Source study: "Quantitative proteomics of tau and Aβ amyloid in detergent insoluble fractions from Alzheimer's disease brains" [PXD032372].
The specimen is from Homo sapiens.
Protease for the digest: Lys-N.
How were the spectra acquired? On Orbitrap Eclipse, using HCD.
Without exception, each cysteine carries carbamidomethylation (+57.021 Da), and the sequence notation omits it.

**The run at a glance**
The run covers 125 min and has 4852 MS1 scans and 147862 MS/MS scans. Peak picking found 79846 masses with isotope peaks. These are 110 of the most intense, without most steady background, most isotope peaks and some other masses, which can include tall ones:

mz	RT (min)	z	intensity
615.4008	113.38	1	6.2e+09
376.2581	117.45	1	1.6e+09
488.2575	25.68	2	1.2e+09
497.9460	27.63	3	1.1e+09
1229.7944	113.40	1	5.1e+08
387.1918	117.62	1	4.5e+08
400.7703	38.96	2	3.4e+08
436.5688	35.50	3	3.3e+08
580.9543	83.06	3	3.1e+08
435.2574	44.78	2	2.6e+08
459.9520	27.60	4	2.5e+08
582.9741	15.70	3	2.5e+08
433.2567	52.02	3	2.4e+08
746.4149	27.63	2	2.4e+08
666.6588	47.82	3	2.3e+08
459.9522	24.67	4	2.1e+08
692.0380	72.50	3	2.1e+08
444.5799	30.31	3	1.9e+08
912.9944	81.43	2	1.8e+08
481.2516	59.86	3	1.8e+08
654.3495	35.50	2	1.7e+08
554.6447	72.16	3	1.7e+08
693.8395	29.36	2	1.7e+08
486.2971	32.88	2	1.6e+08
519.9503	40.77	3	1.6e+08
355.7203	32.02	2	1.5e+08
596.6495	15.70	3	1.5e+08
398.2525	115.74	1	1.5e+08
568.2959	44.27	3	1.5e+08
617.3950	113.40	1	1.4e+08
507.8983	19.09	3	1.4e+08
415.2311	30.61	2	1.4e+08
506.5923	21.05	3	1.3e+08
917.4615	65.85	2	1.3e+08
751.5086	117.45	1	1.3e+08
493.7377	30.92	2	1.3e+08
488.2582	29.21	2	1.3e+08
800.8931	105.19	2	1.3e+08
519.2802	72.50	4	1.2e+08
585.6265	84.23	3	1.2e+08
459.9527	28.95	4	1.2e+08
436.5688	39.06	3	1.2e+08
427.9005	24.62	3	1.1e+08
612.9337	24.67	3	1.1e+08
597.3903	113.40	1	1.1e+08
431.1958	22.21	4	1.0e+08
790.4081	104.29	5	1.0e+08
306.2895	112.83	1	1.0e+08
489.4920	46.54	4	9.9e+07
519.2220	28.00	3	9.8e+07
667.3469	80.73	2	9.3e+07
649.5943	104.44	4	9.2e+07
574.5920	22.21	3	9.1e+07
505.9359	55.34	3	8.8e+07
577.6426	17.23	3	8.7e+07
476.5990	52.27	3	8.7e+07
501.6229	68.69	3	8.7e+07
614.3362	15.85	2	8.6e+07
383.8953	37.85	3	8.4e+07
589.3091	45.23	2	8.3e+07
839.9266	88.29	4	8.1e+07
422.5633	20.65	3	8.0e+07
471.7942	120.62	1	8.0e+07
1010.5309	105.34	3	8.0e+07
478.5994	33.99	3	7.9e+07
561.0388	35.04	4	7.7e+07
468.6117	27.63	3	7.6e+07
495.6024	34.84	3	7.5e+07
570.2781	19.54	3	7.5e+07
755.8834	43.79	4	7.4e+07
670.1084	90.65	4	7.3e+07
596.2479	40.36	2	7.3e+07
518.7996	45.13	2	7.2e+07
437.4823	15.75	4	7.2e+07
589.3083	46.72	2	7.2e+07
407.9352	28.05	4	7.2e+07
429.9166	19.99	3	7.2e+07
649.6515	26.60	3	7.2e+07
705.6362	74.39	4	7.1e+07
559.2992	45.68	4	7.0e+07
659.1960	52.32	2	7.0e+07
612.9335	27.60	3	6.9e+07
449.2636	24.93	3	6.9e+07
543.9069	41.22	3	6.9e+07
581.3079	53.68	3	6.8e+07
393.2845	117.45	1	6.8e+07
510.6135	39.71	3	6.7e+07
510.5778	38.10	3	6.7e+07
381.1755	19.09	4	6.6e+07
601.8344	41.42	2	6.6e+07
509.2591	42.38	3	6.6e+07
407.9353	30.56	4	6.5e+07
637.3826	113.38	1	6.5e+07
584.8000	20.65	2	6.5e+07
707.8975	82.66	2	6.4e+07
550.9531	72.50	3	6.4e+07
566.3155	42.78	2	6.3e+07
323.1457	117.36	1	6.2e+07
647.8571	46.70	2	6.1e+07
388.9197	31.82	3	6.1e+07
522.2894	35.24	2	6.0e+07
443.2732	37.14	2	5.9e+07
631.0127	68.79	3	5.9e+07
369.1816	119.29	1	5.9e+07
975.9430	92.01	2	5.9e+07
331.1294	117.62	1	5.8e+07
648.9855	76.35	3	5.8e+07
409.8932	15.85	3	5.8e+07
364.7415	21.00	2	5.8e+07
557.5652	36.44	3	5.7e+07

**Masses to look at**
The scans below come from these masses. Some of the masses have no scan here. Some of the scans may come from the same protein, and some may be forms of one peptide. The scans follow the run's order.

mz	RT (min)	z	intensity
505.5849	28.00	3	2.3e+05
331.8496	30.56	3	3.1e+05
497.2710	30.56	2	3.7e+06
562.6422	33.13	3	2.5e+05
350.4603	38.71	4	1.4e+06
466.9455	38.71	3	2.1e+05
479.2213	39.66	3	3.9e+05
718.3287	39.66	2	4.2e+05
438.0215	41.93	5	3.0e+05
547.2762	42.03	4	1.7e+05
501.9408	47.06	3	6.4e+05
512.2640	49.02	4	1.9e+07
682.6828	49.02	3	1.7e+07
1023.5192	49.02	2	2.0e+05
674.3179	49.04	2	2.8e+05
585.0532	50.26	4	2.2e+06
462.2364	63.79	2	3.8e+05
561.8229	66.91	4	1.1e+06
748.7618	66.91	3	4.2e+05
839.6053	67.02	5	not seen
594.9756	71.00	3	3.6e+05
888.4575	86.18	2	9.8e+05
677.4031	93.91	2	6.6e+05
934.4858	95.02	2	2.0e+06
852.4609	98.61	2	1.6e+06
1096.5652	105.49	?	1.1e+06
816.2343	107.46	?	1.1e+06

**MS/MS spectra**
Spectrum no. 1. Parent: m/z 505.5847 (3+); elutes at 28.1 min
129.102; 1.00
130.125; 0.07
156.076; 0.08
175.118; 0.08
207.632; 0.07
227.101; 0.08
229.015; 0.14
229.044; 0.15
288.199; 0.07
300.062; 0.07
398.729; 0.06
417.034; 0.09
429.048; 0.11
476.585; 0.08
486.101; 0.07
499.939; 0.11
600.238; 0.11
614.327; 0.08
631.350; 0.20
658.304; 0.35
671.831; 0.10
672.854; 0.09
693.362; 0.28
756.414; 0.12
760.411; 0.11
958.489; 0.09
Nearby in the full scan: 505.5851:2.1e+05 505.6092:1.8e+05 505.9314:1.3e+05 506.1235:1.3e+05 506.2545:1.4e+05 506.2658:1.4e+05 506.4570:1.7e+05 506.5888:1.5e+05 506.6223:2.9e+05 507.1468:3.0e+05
Annotated peaks: y1 +R 175.12; y2 +L 288.20; y5 +NQT 631.35; b6 658.30; y5-NH3 614.33
Plausible peptides:
  KAVDEDPENQTLR (confidence 0.90)

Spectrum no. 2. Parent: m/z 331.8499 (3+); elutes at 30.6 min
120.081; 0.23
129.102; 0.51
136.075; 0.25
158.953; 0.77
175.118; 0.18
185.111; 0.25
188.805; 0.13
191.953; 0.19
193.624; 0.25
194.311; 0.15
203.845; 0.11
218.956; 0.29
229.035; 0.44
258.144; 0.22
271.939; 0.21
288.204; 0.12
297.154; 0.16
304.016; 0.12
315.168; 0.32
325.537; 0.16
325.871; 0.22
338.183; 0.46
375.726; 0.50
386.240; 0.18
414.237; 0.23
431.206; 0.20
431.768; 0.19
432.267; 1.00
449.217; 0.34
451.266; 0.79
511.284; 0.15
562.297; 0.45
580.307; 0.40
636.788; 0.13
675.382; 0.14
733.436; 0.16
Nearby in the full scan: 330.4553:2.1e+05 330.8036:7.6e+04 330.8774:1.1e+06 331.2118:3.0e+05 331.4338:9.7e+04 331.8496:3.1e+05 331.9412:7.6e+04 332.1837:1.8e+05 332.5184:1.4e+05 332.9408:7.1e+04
Annotated peaks: y2 +RI 288.20; y3 +Y 451.27; y4 +E 580.31; b2 +KE 258.14; b3 +G 315.17; b4 +V 414.24; y4-H2O 562.30; b3-H2O 297.15; a4 386.24; int EYR-H2O 431.21; int EYR 449.22; Y immonium 136.08
Plausible peptides:
  KEGVEYRI (confidence 0.99)

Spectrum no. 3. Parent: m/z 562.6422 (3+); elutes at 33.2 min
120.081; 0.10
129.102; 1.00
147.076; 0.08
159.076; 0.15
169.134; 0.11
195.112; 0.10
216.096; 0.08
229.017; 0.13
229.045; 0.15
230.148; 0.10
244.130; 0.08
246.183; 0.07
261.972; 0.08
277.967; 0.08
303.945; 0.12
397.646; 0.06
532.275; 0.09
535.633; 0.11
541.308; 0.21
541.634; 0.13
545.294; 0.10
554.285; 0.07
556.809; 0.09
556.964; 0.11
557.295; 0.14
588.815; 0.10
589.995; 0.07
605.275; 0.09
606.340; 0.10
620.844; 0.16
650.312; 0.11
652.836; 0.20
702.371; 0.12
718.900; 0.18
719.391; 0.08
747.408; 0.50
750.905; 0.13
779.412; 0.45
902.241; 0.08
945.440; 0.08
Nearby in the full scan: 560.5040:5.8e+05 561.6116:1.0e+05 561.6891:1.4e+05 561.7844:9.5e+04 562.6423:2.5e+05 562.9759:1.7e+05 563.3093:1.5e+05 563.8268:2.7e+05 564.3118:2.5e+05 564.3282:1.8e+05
Annotated peaks: y8 2+ 532.28; y9 2+ +L 588.82; y10 2+ +Q 652.84; y11 2+ +V 702.37; y12 2+ +P 750.91; y13 2+ +G 779.41; y10-CH4SO 2+ 620.84; y12-CH4SO 2+ 718.90; b13-H2O 2+ 747.41; parent-CH4SO 3+ 541.31; parent-NH3 3+ 556.96; parent-NH3 3+ isotope 557.30
Plausible peptides:
  KGPVQLIQQSEM(ox)RR (confidence 0.90)

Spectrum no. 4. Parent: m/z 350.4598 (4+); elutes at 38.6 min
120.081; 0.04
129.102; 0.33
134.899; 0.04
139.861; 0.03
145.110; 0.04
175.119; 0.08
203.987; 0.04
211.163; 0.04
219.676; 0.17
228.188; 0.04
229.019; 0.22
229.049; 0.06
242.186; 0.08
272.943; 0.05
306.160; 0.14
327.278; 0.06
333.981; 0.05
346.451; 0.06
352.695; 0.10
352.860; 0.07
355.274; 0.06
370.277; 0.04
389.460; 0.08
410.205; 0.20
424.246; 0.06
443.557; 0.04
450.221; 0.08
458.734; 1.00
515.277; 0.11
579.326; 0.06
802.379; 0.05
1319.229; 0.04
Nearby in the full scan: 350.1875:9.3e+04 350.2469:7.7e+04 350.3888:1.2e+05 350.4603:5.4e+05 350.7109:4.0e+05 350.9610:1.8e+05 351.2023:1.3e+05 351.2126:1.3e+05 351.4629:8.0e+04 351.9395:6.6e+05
Annotated peaks: y1 +R 175.12; y5 2+ 352.70; y6 2+ +D 410.21; y7 2+ +P 458.73; y7 3+ 306.16; y8 2+ +I 515.28; y9 2+ +K 579.33; y10 3+ +I 424.25; b2 +KI 242.19; b3 +K 370.28; y6-NH3 802.38; y7-NH3 2+ 450.22; F immonium 120.08
Plausible peptides:
  KIKIPDRFPER (confidence 0.99)

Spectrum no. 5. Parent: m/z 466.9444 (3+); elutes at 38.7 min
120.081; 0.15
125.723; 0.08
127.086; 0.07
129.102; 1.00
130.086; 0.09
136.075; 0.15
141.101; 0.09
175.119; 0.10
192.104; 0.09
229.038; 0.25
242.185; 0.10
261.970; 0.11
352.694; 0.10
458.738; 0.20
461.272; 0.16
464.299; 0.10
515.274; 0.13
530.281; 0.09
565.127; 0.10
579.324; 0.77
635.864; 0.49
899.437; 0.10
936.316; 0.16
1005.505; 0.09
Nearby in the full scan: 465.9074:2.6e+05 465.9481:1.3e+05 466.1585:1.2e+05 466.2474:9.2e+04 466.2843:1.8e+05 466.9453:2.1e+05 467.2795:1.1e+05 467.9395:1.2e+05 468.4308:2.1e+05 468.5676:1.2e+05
Same neutral mass as scan 4, at another charge and at about the same time. Recurring here: that scan's b2, y1, y5 2+, y7 2+, y8 2+ and y9 2+.
Annotated peaks: y1 +R 175.12; y5 2+ 352.69; y7 2+ +PD 458.74; y8 2+ +I 515.27; y9 2+ +K 579.32; y10 2+ +I 635.86; b2 +KI 242.19; y3-H2O 2+ 192.10; y7-NH3 899.44; parent-NH3 3+ 461.27; F immonium 120.08
Plausible peptides:
  KIKIPDRFPER (confidence 0.99)

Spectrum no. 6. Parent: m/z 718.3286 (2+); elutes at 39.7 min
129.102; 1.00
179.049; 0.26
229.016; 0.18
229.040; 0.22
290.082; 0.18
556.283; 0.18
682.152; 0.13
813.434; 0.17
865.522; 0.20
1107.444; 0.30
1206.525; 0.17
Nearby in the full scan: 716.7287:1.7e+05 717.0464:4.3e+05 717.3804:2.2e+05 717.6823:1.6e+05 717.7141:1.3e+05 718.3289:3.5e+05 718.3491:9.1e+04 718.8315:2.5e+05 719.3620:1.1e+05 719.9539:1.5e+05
Annotated peaks: y1 +C 179.05; y9 1107.44; y10 +V 1206.53; b7 813.43; y2-H2O 290.08; b10-NH3 2+ 556.28
Plausible peptides:
  KTVFAEHISDEC (confidence 0.90)

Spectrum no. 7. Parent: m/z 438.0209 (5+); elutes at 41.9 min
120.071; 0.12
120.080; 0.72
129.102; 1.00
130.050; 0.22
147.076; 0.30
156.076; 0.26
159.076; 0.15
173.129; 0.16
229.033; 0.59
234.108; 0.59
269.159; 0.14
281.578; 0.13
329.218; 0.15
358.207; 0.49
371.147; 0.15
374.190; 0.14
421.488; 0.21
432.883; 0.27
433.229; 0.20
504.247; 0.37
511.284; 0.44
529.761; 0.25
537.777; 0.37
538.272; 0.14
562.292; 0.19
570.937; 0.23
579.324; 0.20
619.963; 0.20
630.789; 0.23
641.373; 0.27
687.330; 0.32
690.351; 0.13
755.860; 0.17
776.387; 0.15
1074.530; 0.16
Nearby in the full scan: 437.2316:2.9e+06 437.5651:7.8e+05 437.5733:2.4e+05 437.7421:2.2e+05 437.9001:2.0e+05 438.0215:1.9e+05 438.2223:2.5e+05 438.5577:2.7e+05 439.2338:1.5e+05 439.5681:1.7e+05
Annotated peaks: y7 2+ 529.76; y9 2+ +SD 630.79; y10 2+ +I 687.33; y11 2+ +H 755.86; y11 3+ 504.25; y13 3+ +AE 570.94; y14 3+ +F 619.96; b3 +KTV 329.22; F immonium 120.08
Plausible peptides:
  KTVFAEHISDECKRRFY (confidence 0.90)

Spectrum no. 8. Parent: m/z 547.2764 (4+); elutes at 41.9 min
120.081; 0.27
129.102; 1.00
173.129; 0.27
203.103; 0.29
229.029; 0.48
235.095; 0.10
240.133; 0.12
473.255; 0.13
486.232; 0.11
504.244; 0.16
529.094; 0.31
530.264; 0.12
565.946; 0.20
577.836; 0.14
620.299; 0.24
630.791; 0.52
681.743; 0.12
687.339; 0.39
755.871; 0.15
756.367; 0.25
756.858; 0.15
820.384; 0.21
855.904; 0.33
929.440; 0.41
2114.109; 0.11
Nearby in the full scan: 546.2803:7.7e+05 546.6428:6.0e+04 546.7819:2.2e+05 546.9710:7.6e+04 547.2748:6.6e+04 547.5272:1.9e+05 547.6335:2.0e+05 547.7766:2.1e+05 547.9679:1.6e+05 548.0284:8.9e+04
Same neutral mass as scan 7, at another charge and at about the same time. The peaks in common include that scan's y9 2+, y10 2+, y11 2+ and y11 3+.
Annotated peaks: y9 2+ 630.79; y10 2+ +I 687.34; y11 2+ +H 755.87; y11 3+ 504.24; y12 2+ +E 820.38; y13 2+ +A 855.90; y14 2+ +F 929.44; b11-H2O 2+ 620.30; F immonium 120.08; y11 2+ isotope 756.37
Plausible peptides:
  KTVFAEHISDECKRRFY (confidence 0.90)

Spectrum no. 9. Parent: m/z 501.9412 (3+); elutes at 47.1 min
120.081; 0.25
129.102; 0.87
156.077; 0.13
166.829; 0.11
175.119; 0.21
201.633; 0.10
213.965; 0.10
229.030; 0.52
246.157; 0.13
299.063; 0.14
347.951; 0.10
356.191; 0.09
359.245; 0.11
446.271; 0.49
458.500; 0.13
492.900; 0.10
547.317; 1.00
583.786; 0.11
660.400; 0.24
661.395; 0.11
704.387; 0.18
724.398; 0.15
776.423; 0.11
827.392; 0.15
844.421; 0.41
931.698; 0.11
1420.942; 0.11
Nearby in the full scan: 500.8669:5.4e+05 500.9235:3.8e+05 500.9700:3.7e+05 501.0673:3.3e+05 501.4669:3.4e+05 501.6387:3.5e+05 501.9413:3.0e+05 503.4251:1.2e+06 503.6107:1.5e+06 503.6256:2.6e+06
Annotated peaks: y1 +R 175.12; y2 +A 246.16; y3 +L 359.25; y4 +S 446.27; y5 +T 547.32; y6 +I 660.40; b8 844.42; b7-H2O 2+ 356.19; b8-NH3 827.39
Plausible peptides:
  KSLNANTDITSLAR (confidence 0.90)

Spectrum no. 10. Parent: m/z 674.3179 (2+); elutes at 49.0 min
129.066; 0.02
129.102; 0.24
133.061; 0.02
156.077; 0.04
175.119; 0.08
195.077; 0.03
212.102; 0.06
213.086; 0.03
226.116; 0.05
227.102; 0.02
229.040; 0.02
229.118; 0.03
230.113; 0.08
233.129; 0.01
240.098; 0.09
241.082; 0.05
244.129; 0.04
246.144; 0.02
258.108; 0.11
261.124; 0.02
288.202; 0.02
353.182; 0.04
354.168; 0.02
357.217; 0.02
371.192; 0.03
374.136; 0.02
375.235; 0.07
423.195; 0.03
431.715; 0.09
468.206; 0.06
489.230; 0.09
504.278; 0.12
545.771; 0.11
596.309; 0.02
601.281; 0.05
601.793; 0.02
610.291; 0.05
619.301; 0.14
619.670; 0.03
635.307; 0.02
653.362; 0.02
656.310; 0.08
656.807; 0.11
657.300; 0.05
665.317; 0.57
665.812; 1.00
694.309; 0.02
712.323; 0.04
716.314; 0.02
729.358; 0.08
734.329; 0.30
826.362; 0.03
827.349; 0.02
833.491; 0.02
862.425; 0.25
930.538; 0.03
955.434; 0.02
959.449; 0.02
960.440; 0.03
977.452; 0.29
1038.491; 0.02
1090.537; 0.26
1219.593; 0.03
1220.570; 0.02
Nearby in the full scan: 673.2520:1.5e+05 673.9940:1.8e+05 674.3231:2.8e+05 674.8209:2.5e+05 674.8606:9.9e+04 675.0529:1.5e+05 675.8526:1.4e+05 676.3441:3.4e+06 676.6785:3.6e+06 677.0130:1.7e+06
Annotated peaks: y1 +R 175.12; y2 +L 288.20; y3 +S 375.24; y4 +E 504.28; y5 +D 619.30; y6 +D 734.33; y7 +K 862.43; y7 2+ 431.72; y8 +D 977.45; y8 2+ 489.23; y9 +L 1090.54; y9 2+ 545.77; y10 2+ +E 610.29; b2 +QE 258.11; b3 +L 371.19; y6-H2O 716.31; y8-H2O 959.45; y10-H2O 2+ 601.28; b2-H2O 240.10; b2-NH3 241.08; b3-H2O 353.18; b3-NH3 354.17; b4-H2O 468.21; b5-H2O 596.31; b7-H2O 826.36; a2 230.11; parent-H2O 2+ 665.32; parent-NH3 2+ 665.81; int LD 229.12; int DK 244.13
Plausible peptides:
  QELDKDDESLR (confidence 0.90)

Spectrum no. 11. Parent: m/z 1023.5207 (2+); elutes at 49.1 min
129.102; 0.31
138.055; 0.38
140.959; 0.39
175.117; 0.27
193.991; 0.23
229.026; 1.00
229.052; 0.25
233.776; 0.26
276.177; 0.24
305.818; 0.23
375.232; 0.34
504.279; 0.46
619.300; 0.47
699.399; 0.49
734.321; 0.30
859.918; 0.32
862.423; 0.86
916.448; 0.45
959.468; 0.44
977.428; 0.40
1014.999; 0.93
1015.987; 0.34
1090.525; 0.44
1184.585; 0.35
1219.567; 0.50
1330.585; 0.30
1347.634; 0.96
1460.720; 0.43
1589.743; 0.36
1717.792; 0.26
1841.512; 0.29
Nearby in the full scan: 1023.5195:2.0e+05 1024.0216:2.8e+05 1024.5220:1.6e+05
Compared with scan 10, the neutral mass is about 698.41 Da heavier. Recurring here: scan 10's y1, y3, y4, y5, y6, y7 and y9.
Annotated peaks: y1 +R 175.12; y3 +SL 375.23; y4 +E 504.28; y5 +D 619.30; y6 +D 734.32; y7 +K 862.42; y8 +D 977.43; y9 +L 1090.53; y10 +E 1219.57; y11 +Q 1347.63; y12 +I 1460.72; y13 +E 1589.74; y14 +Q 1717.79; y16 2+ +SI 959.47; b6 699.40; b10 1184.59; y11-NH3 1330.59; parent-NH3 2+ 1015.00
Plausible peptides:
  KSIQEIQELDKDDESLR (confidence 0.99)

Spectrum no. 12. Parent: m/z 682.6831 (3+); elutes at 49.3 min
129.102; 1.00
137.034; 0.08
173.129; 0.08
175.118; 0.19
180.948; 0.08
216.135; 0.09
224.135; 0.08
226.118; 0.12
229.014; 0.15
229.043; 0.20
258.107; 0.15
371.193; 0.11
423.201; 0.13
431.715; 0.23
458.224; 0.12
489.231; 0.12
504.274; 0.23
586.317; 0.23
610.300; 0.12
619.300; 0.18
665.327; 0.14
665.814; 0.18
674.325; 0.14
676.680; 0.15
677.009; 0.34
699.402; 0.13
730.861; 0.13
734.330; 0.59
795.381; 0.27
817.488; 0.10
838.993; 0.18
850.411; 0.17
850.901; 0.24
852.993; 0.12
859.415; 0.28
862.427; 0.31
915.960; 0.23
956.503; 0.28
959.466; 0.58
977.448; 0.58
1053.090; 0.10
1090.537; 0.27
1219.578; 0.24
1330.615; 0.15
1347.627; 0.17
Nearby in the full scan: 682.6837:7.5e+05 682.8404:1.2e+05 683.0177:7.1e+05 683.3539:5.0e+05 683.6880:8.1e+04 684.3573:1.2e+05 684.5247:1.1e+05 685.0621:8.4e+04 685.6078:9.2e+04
The same neutral mass as scan 11, at another charge and at about the same time. The peaks in common include that scan's y5, y6, y7, y8, y9, y10, y11 and y16 2+.
Annotated peaks: y1 +R 175.12; y4 +ESL 504.27; y5 +D 619.30; y6 +D 734.33; y7 +K 862.43; y7 2+ 431.72; y8 +D 977.45; y8 2+ 489.23; y9 +L 1090.54; y10 +E 1219.58; y10 2+ 610.30; y11 +Q 1347.63; y11 2+ 674.33; y12 2+ +I 730.86; y13 2+ +E 795.38; y14 2+ +Q 859.42; y15 2+ +I 915.96; y16 2+ +S 959.47; b2 +KS 216.14; b5 +IQE 586.32; b6 +I 699.40; b8 +QE 956.50; y7-NH3 2+ 423.20; y11-NH3 1330.62; y11-H2O 2+ 665.33; y11-NH3 2+ 665.81; y14-H2O 2+ 850.41; y14-NH3 2+ 850.90; parent-H2O 3+ 676.68; parent-NH3 3+ 677.01; int QE 258.11; int IQE 371.19; int SIQE 458.22
Plausible peptides:
  KSIQEIQELDKDDESLR (confidence 0.99)

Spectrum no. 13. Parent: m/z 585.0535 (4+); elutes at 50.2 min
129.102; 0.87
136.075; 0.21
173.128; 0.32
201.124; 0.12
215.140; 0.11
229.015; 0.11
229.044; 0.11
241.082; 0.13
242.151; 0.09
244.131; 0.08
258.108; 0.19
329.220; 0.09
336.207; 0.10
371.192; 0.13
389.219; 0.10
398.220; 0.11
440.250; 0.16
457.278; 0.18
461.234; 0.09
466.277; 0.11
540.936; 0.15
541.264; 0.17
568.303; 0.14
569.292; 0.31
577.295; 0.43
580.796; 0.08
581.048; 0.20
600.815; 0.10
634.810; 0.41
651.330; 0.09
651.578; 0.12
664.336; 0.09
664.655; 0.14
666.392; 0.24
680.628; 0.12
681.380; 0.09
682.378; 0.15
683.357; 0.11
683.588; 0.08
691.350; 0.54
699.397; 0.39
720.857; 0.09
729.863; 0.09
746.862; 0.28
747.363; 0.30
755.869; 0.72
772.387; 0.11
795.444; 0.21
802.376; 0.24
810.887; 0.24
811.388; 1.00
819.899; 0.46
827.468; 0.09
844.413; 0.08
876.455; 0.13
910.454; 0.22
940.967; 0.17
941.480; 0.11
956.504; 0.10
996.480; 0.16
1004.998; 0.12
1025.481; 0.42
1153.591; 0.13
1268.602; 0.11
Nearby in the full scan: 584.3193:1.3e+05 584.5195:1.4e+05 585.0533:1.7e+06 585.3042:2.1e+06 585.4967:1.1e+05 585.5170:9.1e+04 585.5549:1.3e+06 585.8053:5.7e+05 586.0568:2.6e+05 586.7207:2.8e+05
Against scan 12, this peptide measures about 291.16 Da heavier. Recurring here: that scan's b6 and b8. Moved by the same mass: that scan's y1 to 466.28 (y3 here), y4 to 795.44 (y6 here), y5 to 910.45 (y7 here), y6 to 1025.48 (y8 here), y7 to 1153.59 (y9 here).
Annotated peaks: y3 +RKY 466.28; y5 +SL 666.39; y6 +E 795.44; y6 2+ 398.22; y7 +D 910.45; y8 +D 1025.48; y9 +K 1153.59; y9 2+ 577.30; y10 +D 1268.60; y10 2+ 634.81; y11 2+ +L 691.35; y11 3+ 461.23; y12 2+ +E 755.87; y13 2+ +Q 819.90; y14 2+ +I 876.46; y15 2+ +E 940.97; y16 2+ +Q 1005.00; b3 +KSI 329.22; b4 +Q 457.28; b6 +EI 699.40; b7 +Q 827.47; b8 +E 956.50; y6-H2O 2+ 389.22; y12-H2O 2+ 746.86; y12-NH3 2+ 747.36; y13-H2O 2+ 810.89; y13-NH3 2+ 811.39; y16-NH3 2+ 996.48; b4-NH3 440.25; b5-H2O 568.30; b5-NH3 569.29; b6-H2O 681.38; b6-NH3 682.38; parent-NH3 4+ 580.80; int SI-CO 173.13; int SI 201.12; int IQ 242.15; int DK 244.13; int QE 258.11; int IQE 371.19; Y immonium 136.08; parent-NH3 4+ isotope 581.05
Plausible peptides:
  KSIQEIQELDKDDESLRKY (confidence 0.99)

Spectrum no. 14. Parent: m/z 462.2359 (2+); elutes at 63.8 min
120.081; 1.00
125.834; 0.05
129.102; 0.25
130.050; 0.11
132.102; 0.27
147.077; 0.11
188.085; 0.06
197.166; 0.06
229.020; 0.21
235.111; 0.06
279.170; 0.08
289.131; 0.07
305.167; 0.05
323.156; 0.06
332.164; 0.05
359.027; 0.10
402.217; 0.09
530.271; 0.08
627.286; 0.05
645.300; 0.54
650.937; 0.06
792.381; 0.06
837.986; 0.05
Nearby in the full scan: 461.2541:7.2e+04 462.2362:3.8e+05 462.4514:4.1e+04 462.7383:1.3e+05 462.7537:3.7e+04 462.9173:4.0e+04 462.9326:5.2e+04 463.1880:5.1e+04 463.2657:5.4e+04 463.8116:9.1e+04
Annotated peaks: y1 +L 132.10; y2 +F 279.17; b2 +KC 289.13; b3 +I 402.22; b4 +Q 530.27; b5 +D 645.30; b5 2+ 323.16; b6 +F 792.38; b5-H2O 627.29; F immonium 120.08
Plausible peptides:
  KCIQDFL (confidence 0.99)

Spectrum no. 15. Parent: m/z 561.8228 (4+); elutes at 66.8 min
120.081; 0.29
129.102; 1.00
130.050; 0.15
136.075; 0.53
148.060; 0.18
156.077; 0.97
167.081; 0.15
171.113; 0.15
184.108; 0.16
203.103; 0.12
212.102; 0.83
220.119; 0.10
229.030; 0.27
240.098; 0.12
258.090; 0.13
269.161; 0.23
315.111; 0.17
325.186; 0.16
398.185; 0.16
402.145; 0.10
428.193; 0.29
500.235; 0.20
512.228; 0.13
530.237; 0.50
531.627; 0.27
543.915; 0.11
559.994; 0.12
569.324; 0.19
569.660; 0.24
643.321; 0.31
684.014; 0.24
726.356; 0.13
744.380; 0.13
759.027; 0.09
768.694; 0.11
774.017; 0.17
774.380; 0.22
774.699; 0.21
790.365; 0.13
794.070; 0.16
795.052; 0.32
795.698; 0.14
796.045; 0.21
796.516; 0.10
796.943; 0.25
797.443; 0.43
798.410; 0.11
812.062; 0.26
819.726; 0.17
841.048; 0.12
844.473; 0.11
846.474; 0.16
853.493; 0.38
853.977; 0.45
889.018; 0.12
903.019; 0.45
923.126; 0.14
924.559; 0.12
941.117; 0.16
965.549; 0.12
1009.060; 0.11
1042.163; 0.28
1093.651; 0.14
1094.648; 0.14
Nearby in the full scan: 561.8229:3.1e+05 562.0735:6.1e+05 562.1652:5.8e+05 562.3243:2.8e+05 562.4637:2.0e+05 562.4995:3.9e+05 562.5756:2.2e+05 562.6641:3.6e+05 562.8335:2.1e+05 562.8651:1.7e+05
Annotated peaks: y20 2+ 1009.06; b10 965.55; b11 +K 1093.65; b16 2+ 796.94; b16 3+ 531.63; b17 2+ +L 853.49; b17 3+ 569.32; b18 2+ +V 903.02; y3-H2O 325.19; b17-H2O 2+ 844.47; b17 3+ isotope 569.66; b16 2+ isotope 797.44; b11 isotope 1094.65
Plausible peptides:
  KVSPRAASPAKPSSLDLVPNLP (confidence 0.90)

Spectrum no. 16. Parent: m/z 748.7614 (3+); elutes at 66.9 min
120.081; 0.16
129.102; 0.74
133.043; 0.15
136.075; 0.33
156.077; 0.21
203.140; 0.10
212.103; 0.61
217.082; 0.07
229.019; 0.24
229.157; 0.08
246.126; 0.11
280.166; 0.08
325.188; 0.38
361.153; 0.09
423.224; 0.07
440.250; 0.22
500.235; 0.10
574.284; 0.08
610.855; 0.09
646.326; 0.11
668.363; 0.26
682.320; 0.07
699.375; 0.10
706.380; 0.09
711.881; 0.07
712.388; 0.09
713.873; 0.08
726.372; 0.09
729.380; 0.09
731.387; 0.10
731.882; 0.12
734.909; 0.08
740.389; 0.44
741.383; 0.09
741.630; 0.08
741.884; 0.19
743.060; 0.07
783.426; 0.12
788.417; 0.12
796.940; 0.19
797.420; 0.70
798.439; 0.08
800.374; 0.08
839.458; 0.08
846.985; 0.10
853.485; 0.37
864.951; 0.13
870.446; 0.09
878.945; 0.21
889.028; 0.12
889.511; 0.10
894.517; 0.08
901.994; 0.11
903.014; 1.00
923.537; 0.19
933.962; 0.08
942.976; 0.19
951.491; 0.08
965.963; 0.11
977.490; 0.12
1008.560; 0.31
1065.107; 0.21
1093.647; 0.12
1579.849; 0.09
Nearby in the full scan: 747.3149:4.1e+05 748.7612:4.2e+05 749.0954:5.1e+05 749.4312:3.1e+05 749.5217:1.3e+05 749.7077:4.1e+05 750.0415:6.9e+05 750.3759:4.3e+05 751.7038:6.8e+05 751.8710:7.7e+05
The same neutral mass as scan 15, in a different charge state and at about the same time. The peaks in common include scan 15's b11, b16 2+, b17 2+ and b18 2+.
Annotated peaks: y2 +LP 229.16; y4 +PN 440.25; b9 894.52; b11 +AK 1093.65; b16 2+ 796.94; b17 2+ +L 853.49; b18 2+ +V 903.01; b20 2+ +PN 1008.56; b21 2+ +L 1065.11; y3-H2O 325.19; y4-NH3 423.22; b16-NH3 2+ 788.42; int PSSLD 500.24
Plausible peptides:
  KVSPRAASPAKPSSLDLVPNLP (confidence 0.90)

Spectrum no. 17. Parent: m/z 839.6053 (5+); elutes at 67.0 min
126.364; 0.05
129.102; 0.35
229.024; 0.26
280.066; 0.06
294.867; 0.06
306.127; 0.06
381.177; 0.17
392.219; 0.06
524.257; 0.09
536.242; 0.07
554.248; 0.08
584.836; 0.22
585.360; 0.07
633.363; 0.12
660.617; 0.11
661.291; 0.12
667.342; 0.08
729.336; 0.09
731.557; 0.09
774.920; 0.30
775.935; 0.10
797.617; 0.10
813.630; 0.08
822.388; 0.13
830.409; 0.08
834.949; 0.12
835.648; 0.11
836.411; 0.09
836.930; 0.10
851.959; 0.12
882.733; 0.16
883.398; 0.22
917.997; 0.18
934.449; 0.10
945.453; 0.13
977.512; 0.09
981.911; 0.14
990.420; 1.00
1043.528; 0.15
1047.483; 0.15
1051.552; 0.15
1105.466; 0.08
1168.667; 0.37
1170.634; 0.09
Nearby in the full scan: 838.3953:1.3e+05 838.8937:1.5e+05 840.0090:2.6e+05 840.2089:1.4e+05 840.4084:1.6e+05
Annotated peaks: y19 2+ 990.42; y19 3+ 660.62; y26 3+ 882.73; b10 1168.67; b10 2+ 584.84; b11 2+ +P 633.36; b14 2+ +PGE 774.92; b16 2+ +PG 851.96; b20 2+ 1051.55; y19-NH3 2+ 981.91; int EPPG 381.18
Plausible peptides:
  KVNRLLDSLEPPGEPGPSTNIPENDTVDGREEKSASDSSG (confidence 0.60)
  something unlisted (confidence 0.40)

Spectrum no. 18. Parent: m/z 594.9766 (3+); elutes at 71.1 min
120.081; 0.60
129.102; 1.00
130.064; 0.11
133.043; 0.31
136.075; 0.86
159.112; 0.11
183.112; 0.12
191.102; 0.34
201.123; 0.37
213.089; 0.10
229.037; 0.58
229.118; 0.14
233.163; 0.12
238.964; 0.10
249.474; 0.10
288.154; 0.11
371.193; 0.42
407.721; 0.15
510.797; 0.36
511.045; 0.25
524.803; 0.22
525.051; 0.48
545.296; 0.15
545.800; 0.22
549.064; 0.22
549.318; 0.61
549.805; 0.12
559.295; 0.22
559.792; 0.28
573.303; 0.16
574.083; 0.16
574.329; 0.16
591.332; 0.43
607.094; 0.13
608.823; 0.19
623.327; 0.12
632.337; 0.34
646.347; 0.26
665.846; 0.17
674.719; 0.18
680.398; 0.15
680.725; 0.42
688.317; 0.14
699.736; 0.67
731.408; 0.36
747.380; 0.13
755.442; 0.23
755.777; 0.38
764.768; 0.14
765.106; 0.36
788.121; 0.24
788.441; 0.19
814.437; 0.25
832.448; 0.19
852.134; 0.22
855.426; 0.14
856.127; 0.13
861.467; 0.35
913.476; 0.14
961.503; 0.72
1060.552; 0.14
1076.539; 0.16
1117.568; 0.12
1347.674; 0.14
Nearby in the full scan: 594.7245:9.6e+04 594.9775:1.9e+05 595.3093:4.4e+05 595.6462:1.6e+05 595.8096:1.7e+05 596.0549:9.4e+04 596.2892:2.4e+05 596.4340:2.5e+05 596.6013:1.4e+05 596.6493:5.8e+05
Annotated peaks: y2 +TA 191.10; b9 913.48; b11 +GF 1117.57; b11 2+ 559.30; b12 2+ +V 608.82; b13 2+ +N 665.85; b14 2+ +Y 747.38; F immonium 120.08; Y immonium 136.08; b11 2+ isotope 559.79
Plausible peptides:
  KVAGHSLGYGFVNYVTA (confidence 0.90)

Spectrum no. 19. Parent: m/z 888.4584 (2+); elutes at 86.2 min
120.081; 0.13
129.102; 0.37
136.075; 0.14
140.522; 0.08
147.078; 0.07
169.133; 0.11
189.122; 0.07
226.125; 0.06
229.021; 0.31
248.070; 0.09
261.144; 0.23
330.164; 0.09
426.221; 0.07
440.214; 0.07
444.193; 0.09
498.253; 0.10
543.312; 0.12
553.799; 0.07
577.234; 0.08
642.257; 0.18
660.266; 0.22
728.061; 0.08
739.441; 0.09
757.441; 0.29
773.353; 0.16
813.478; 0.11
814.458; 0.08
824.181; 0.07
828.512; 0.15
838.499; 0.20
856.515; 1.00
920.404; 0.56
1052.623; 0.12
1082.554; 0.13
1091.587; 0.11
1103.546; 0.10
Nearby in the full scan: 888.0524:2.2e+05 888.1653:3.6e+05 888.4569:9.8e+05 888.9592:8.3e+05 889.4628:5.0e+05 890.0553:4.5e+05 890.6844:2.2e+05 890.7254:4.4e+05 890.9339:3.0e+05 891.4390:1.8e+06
Annotated peaks: y2 +LE 261.14; y8 920.40; b5 543.31; b7 +TL 757.44; b8 +V 856.52; b10 +PV 1052.62; b7-H2O 739.44; b8-H2O 838.50; a8 828.51; int SC 248.07; int SEL 330.16; int PVSC 444.19; int PVSCSE 660.27
Plausible peptides:
  KLSDVTLVPVSCSELE (confidence 0.90)

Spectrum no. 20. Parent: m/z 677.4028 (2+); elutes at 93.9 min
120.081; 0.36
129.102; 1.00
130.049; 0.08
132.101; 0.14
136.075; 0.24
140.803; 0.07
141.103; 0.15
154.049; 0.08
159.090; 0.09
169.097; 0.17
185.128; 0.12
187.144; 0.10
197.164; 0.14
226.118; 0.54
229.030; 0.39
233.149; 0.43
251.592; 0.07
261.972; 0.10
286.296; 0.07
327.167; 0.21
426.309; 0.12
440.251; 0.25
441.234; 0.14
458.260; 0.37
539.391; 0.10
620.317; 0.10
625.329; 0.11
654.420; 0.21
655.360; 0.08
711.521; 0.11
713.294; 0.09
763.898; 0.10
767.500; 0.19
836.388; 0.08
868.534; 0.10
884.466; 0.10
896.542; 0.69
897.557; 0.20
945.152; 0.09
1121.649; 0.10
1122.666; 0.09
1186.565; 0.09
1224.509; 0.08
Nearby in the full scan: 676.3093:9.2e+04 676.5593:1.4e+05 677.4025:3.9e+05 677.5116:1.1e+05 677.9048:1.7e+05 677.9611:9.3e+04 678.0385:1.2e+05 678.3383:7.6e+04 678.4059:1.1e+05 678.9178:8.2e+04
Annotated peaks: y1 +L 132.10; y2 +T 233.15; y4 +PQ 458.26; b4 426.31; b5 +L 539.39; b6 +D 654.42; b7 +I 767.50; b8 +E 896.54; b10 +PQ 1121.65; y4-H2O 440.25; y4-NH3 441.23; int PQT 327.17
Plausible peptides:
  KIAILDIEPQTL (confidence 0.99)

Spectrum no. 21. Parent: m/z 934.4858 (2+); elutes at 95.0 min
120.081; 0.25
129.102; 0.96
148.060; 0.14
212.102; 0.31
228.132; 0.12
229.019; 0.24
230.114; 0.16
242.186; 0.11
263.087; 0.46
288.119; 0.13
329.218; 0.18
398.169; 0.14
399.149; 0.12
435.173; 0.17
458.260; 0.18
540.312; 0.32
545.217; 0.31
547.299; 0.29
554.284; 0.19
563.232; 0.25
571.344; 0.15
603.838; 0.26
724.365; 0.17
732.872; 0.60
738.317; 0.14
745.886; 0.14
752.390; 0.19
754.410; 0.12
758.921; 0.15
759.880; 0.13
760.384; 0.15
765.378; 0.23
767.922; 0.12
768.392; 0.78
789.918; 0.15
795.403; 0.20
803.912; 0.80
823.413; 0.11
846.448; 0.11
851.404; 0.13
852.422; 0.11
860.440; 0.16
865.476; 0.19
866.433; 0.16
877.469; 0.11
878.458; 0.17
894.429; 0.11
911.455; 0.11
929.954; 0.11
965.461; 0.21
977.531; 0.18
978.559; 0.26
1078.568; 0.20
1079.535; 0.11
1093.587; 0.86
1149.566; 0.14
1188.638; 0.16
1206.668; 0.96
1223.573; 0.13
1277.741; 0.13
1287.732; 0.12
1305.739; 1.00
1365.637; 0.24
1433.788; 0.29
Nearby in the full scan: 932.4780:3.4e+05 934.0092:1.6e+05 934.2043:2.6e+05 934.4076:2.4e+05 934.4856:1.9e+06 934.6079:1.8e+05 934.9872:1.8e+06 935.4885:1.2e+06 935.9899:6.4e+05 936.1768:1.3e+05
Annotated peaks: y1 +E 148.06; y2 +D 263.09; y4 +TA 435.17; y5 +Q 563.23; b3 +KVT 329.22; b5 +PN 540.31; b7 +PD 752.39; b8 +L 865.48; b9 +L 978.56; b10 +D 1093.59; b10 2+ 547.30; b11 +L 1206.67; b11 2+ 603.84; b12 +V 1305.74; b13 +Q 1433.79; b14 2+ +T 767.92; y5-H2O 545.22; b12-H2O 1287.73; b14-H2O 2+ 758.92; a12 1277.74; int PN 212.10; int VQ 228.13; int QT 230.11; int TAD 288.12; int PDLLD 554.28
Plausible peptides:
  KVTPNPDLLDLVQTADE (confidence 0.99)

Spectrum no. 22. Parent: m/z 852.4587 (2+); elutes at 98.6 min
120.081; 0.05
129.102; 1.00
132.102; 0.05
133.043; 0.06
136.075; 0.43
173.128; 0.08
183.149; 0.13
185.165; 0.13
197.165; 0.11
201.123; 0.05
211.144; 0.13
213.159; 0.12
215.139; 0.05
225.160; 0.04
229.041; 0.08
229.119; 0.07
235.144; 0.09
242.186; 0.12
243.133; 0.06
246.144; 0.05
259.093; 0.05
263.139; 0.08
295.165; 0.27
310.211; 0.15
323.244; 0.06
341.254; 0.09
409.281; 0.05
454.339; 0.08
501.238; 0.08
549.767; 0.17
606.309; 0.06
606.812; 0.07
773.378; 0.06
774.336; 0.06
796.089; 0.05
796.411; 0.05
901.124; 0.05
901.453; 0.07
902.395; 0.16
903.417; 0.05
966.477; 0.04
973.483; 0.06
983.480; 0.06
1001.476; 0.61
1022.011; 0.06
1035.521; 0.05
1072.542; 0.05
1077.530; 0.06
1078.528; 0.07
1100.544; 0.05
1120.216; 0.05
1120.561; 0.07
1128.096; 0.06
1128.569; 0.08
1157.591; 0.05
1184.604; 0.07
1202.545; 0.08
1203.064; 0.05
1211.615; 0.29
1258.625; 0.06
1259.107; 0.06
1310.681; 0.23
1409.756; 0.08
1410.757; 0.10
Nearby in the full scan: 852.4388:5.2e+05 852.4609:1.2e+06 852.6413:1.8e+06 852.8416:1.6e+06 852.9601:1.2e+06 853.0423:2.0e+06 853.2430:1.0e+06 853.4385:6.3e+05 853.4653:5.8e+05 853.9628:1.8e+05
Annotated peaks: y1 +L 132.10; y2 +Y 295.17; b9 1001.48; b9 2+ 501.24; b10 2+ +P 549.77; b11 +L 1211.62; b11 2+ 606.31; b12 +V 1310.68; b13 +V 1409.76; b2-NH3 211.14; a9 973.48; int VPL 310.21; int VPLV 409.28; Y immonium 136.08; b11 2+ isotope 606.81; b13 isotope 1410.76
Plausible peptides:
  KVASEEEEVPLVVYL (confidence 0.99)

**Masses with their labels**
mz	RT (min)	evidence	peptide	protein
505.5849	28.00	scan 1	KAVDEDPENQTLR	KIFAP3
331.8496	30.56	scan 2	KEGVEYRI	ARHGDIA
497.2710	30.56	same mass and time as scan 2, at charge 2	KEGVEYRI	ARHGDIA
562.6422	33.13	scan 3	KGPVQLIQQSEM(ox)RR	KCTD16
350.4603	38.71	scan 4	KIKIPDRFPER	KCTD16
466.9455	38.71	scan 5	KIKIPDRFPER	KCTD16
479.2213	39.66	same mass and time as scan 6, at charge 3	KTVFAEHISDEC	RPL3
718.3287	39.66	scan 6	KTVFAEHISDEC	RPL3
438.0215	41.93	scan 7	KTVFAEHISDECKRRFY	RPL3
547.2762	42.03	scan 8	KTVFAEHISDECKRRFY	RPL3
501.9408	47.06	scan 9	KSLNANTDITSLAR	KIFAP3
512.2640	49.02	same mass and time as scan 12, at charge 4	KSIQEIQELDKDDESLR	ARHGDIA
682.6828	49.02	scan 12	KSIQEIQELDKDDESLR	ARHGDIA
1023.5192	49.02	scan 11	KSIQEIQELDKDDESLR	ARHGDIA
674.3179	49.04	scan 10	QELDKDDESLR	ARHGDIA
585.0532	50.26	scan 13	KSIQEIQELDKDDESLRKY	ARHGDIA
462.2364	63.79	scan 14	KCIQDFL	KCTD16
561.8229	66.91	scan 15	KVSPRAASPAKPSSLDLVPNLP	SYNPO
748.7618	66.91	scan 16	KVSPRAASPAKPSSLDLVPNLP	SYNPO
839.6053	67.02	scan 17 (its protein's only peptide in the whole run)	KVNRLLDSLEPPGEPGPSTNIPENDTVDGREEKSASDSSG (uncertain)	TFG, if the peptide is right (rests on one peptide)
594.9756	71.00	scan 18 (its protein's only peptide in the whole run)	KVAGHSLGYGFVNYVTA	ELAVL1 (rests on one peptide)
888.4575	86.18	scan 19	KLSDVTLVPVSCSELE	DDAH2
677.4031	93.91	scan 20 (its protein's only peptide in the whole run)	KIAILDIEPQTL	MPP1 (rests on one peptide)
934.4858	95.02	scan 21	KVTPNPDLLDLVQTADE	SYNPO
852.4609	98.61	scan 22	KVASEEEEVPLVVYL	SYNPO
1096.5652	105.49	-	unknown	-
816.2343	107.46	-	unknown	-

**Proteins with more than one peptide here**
- Scans 1 and 9: 2 peptides of Kinesin-associated protein 3 (KIFAP3, Q92845). These scans cover residues 59-72 and 246-258 of its 792 residues.
- Scans 2, 10, 11, 12 and 13: 4 peptides of Rho GDP-dissociation inhibitor 1 (ARHGDIA, P52565). These scans cover residues 33-51 and 105-112 of its 204 residues.
- Scans 3, 4, 5 and 14: 3 peptides of BTB/POZ domain-containing protein KCTD16 (KCTD16, Q68DU8). These scans cover residues 348-361 and 397-414 of its 428 residues.
- Scans 6, 7 and 8: 2 peptides of Large ribosomal subunit protein uL3 (RPL3, P39023). These scans cover residues 103-119 of its 403 residues.
- Scans 15, 16, 21 and 22: 3 peptides of Synaptopodin (SYNPO, Q8N3V7). These scans cover residues 260-274, 632-648 and 826-847 of its 929 residues.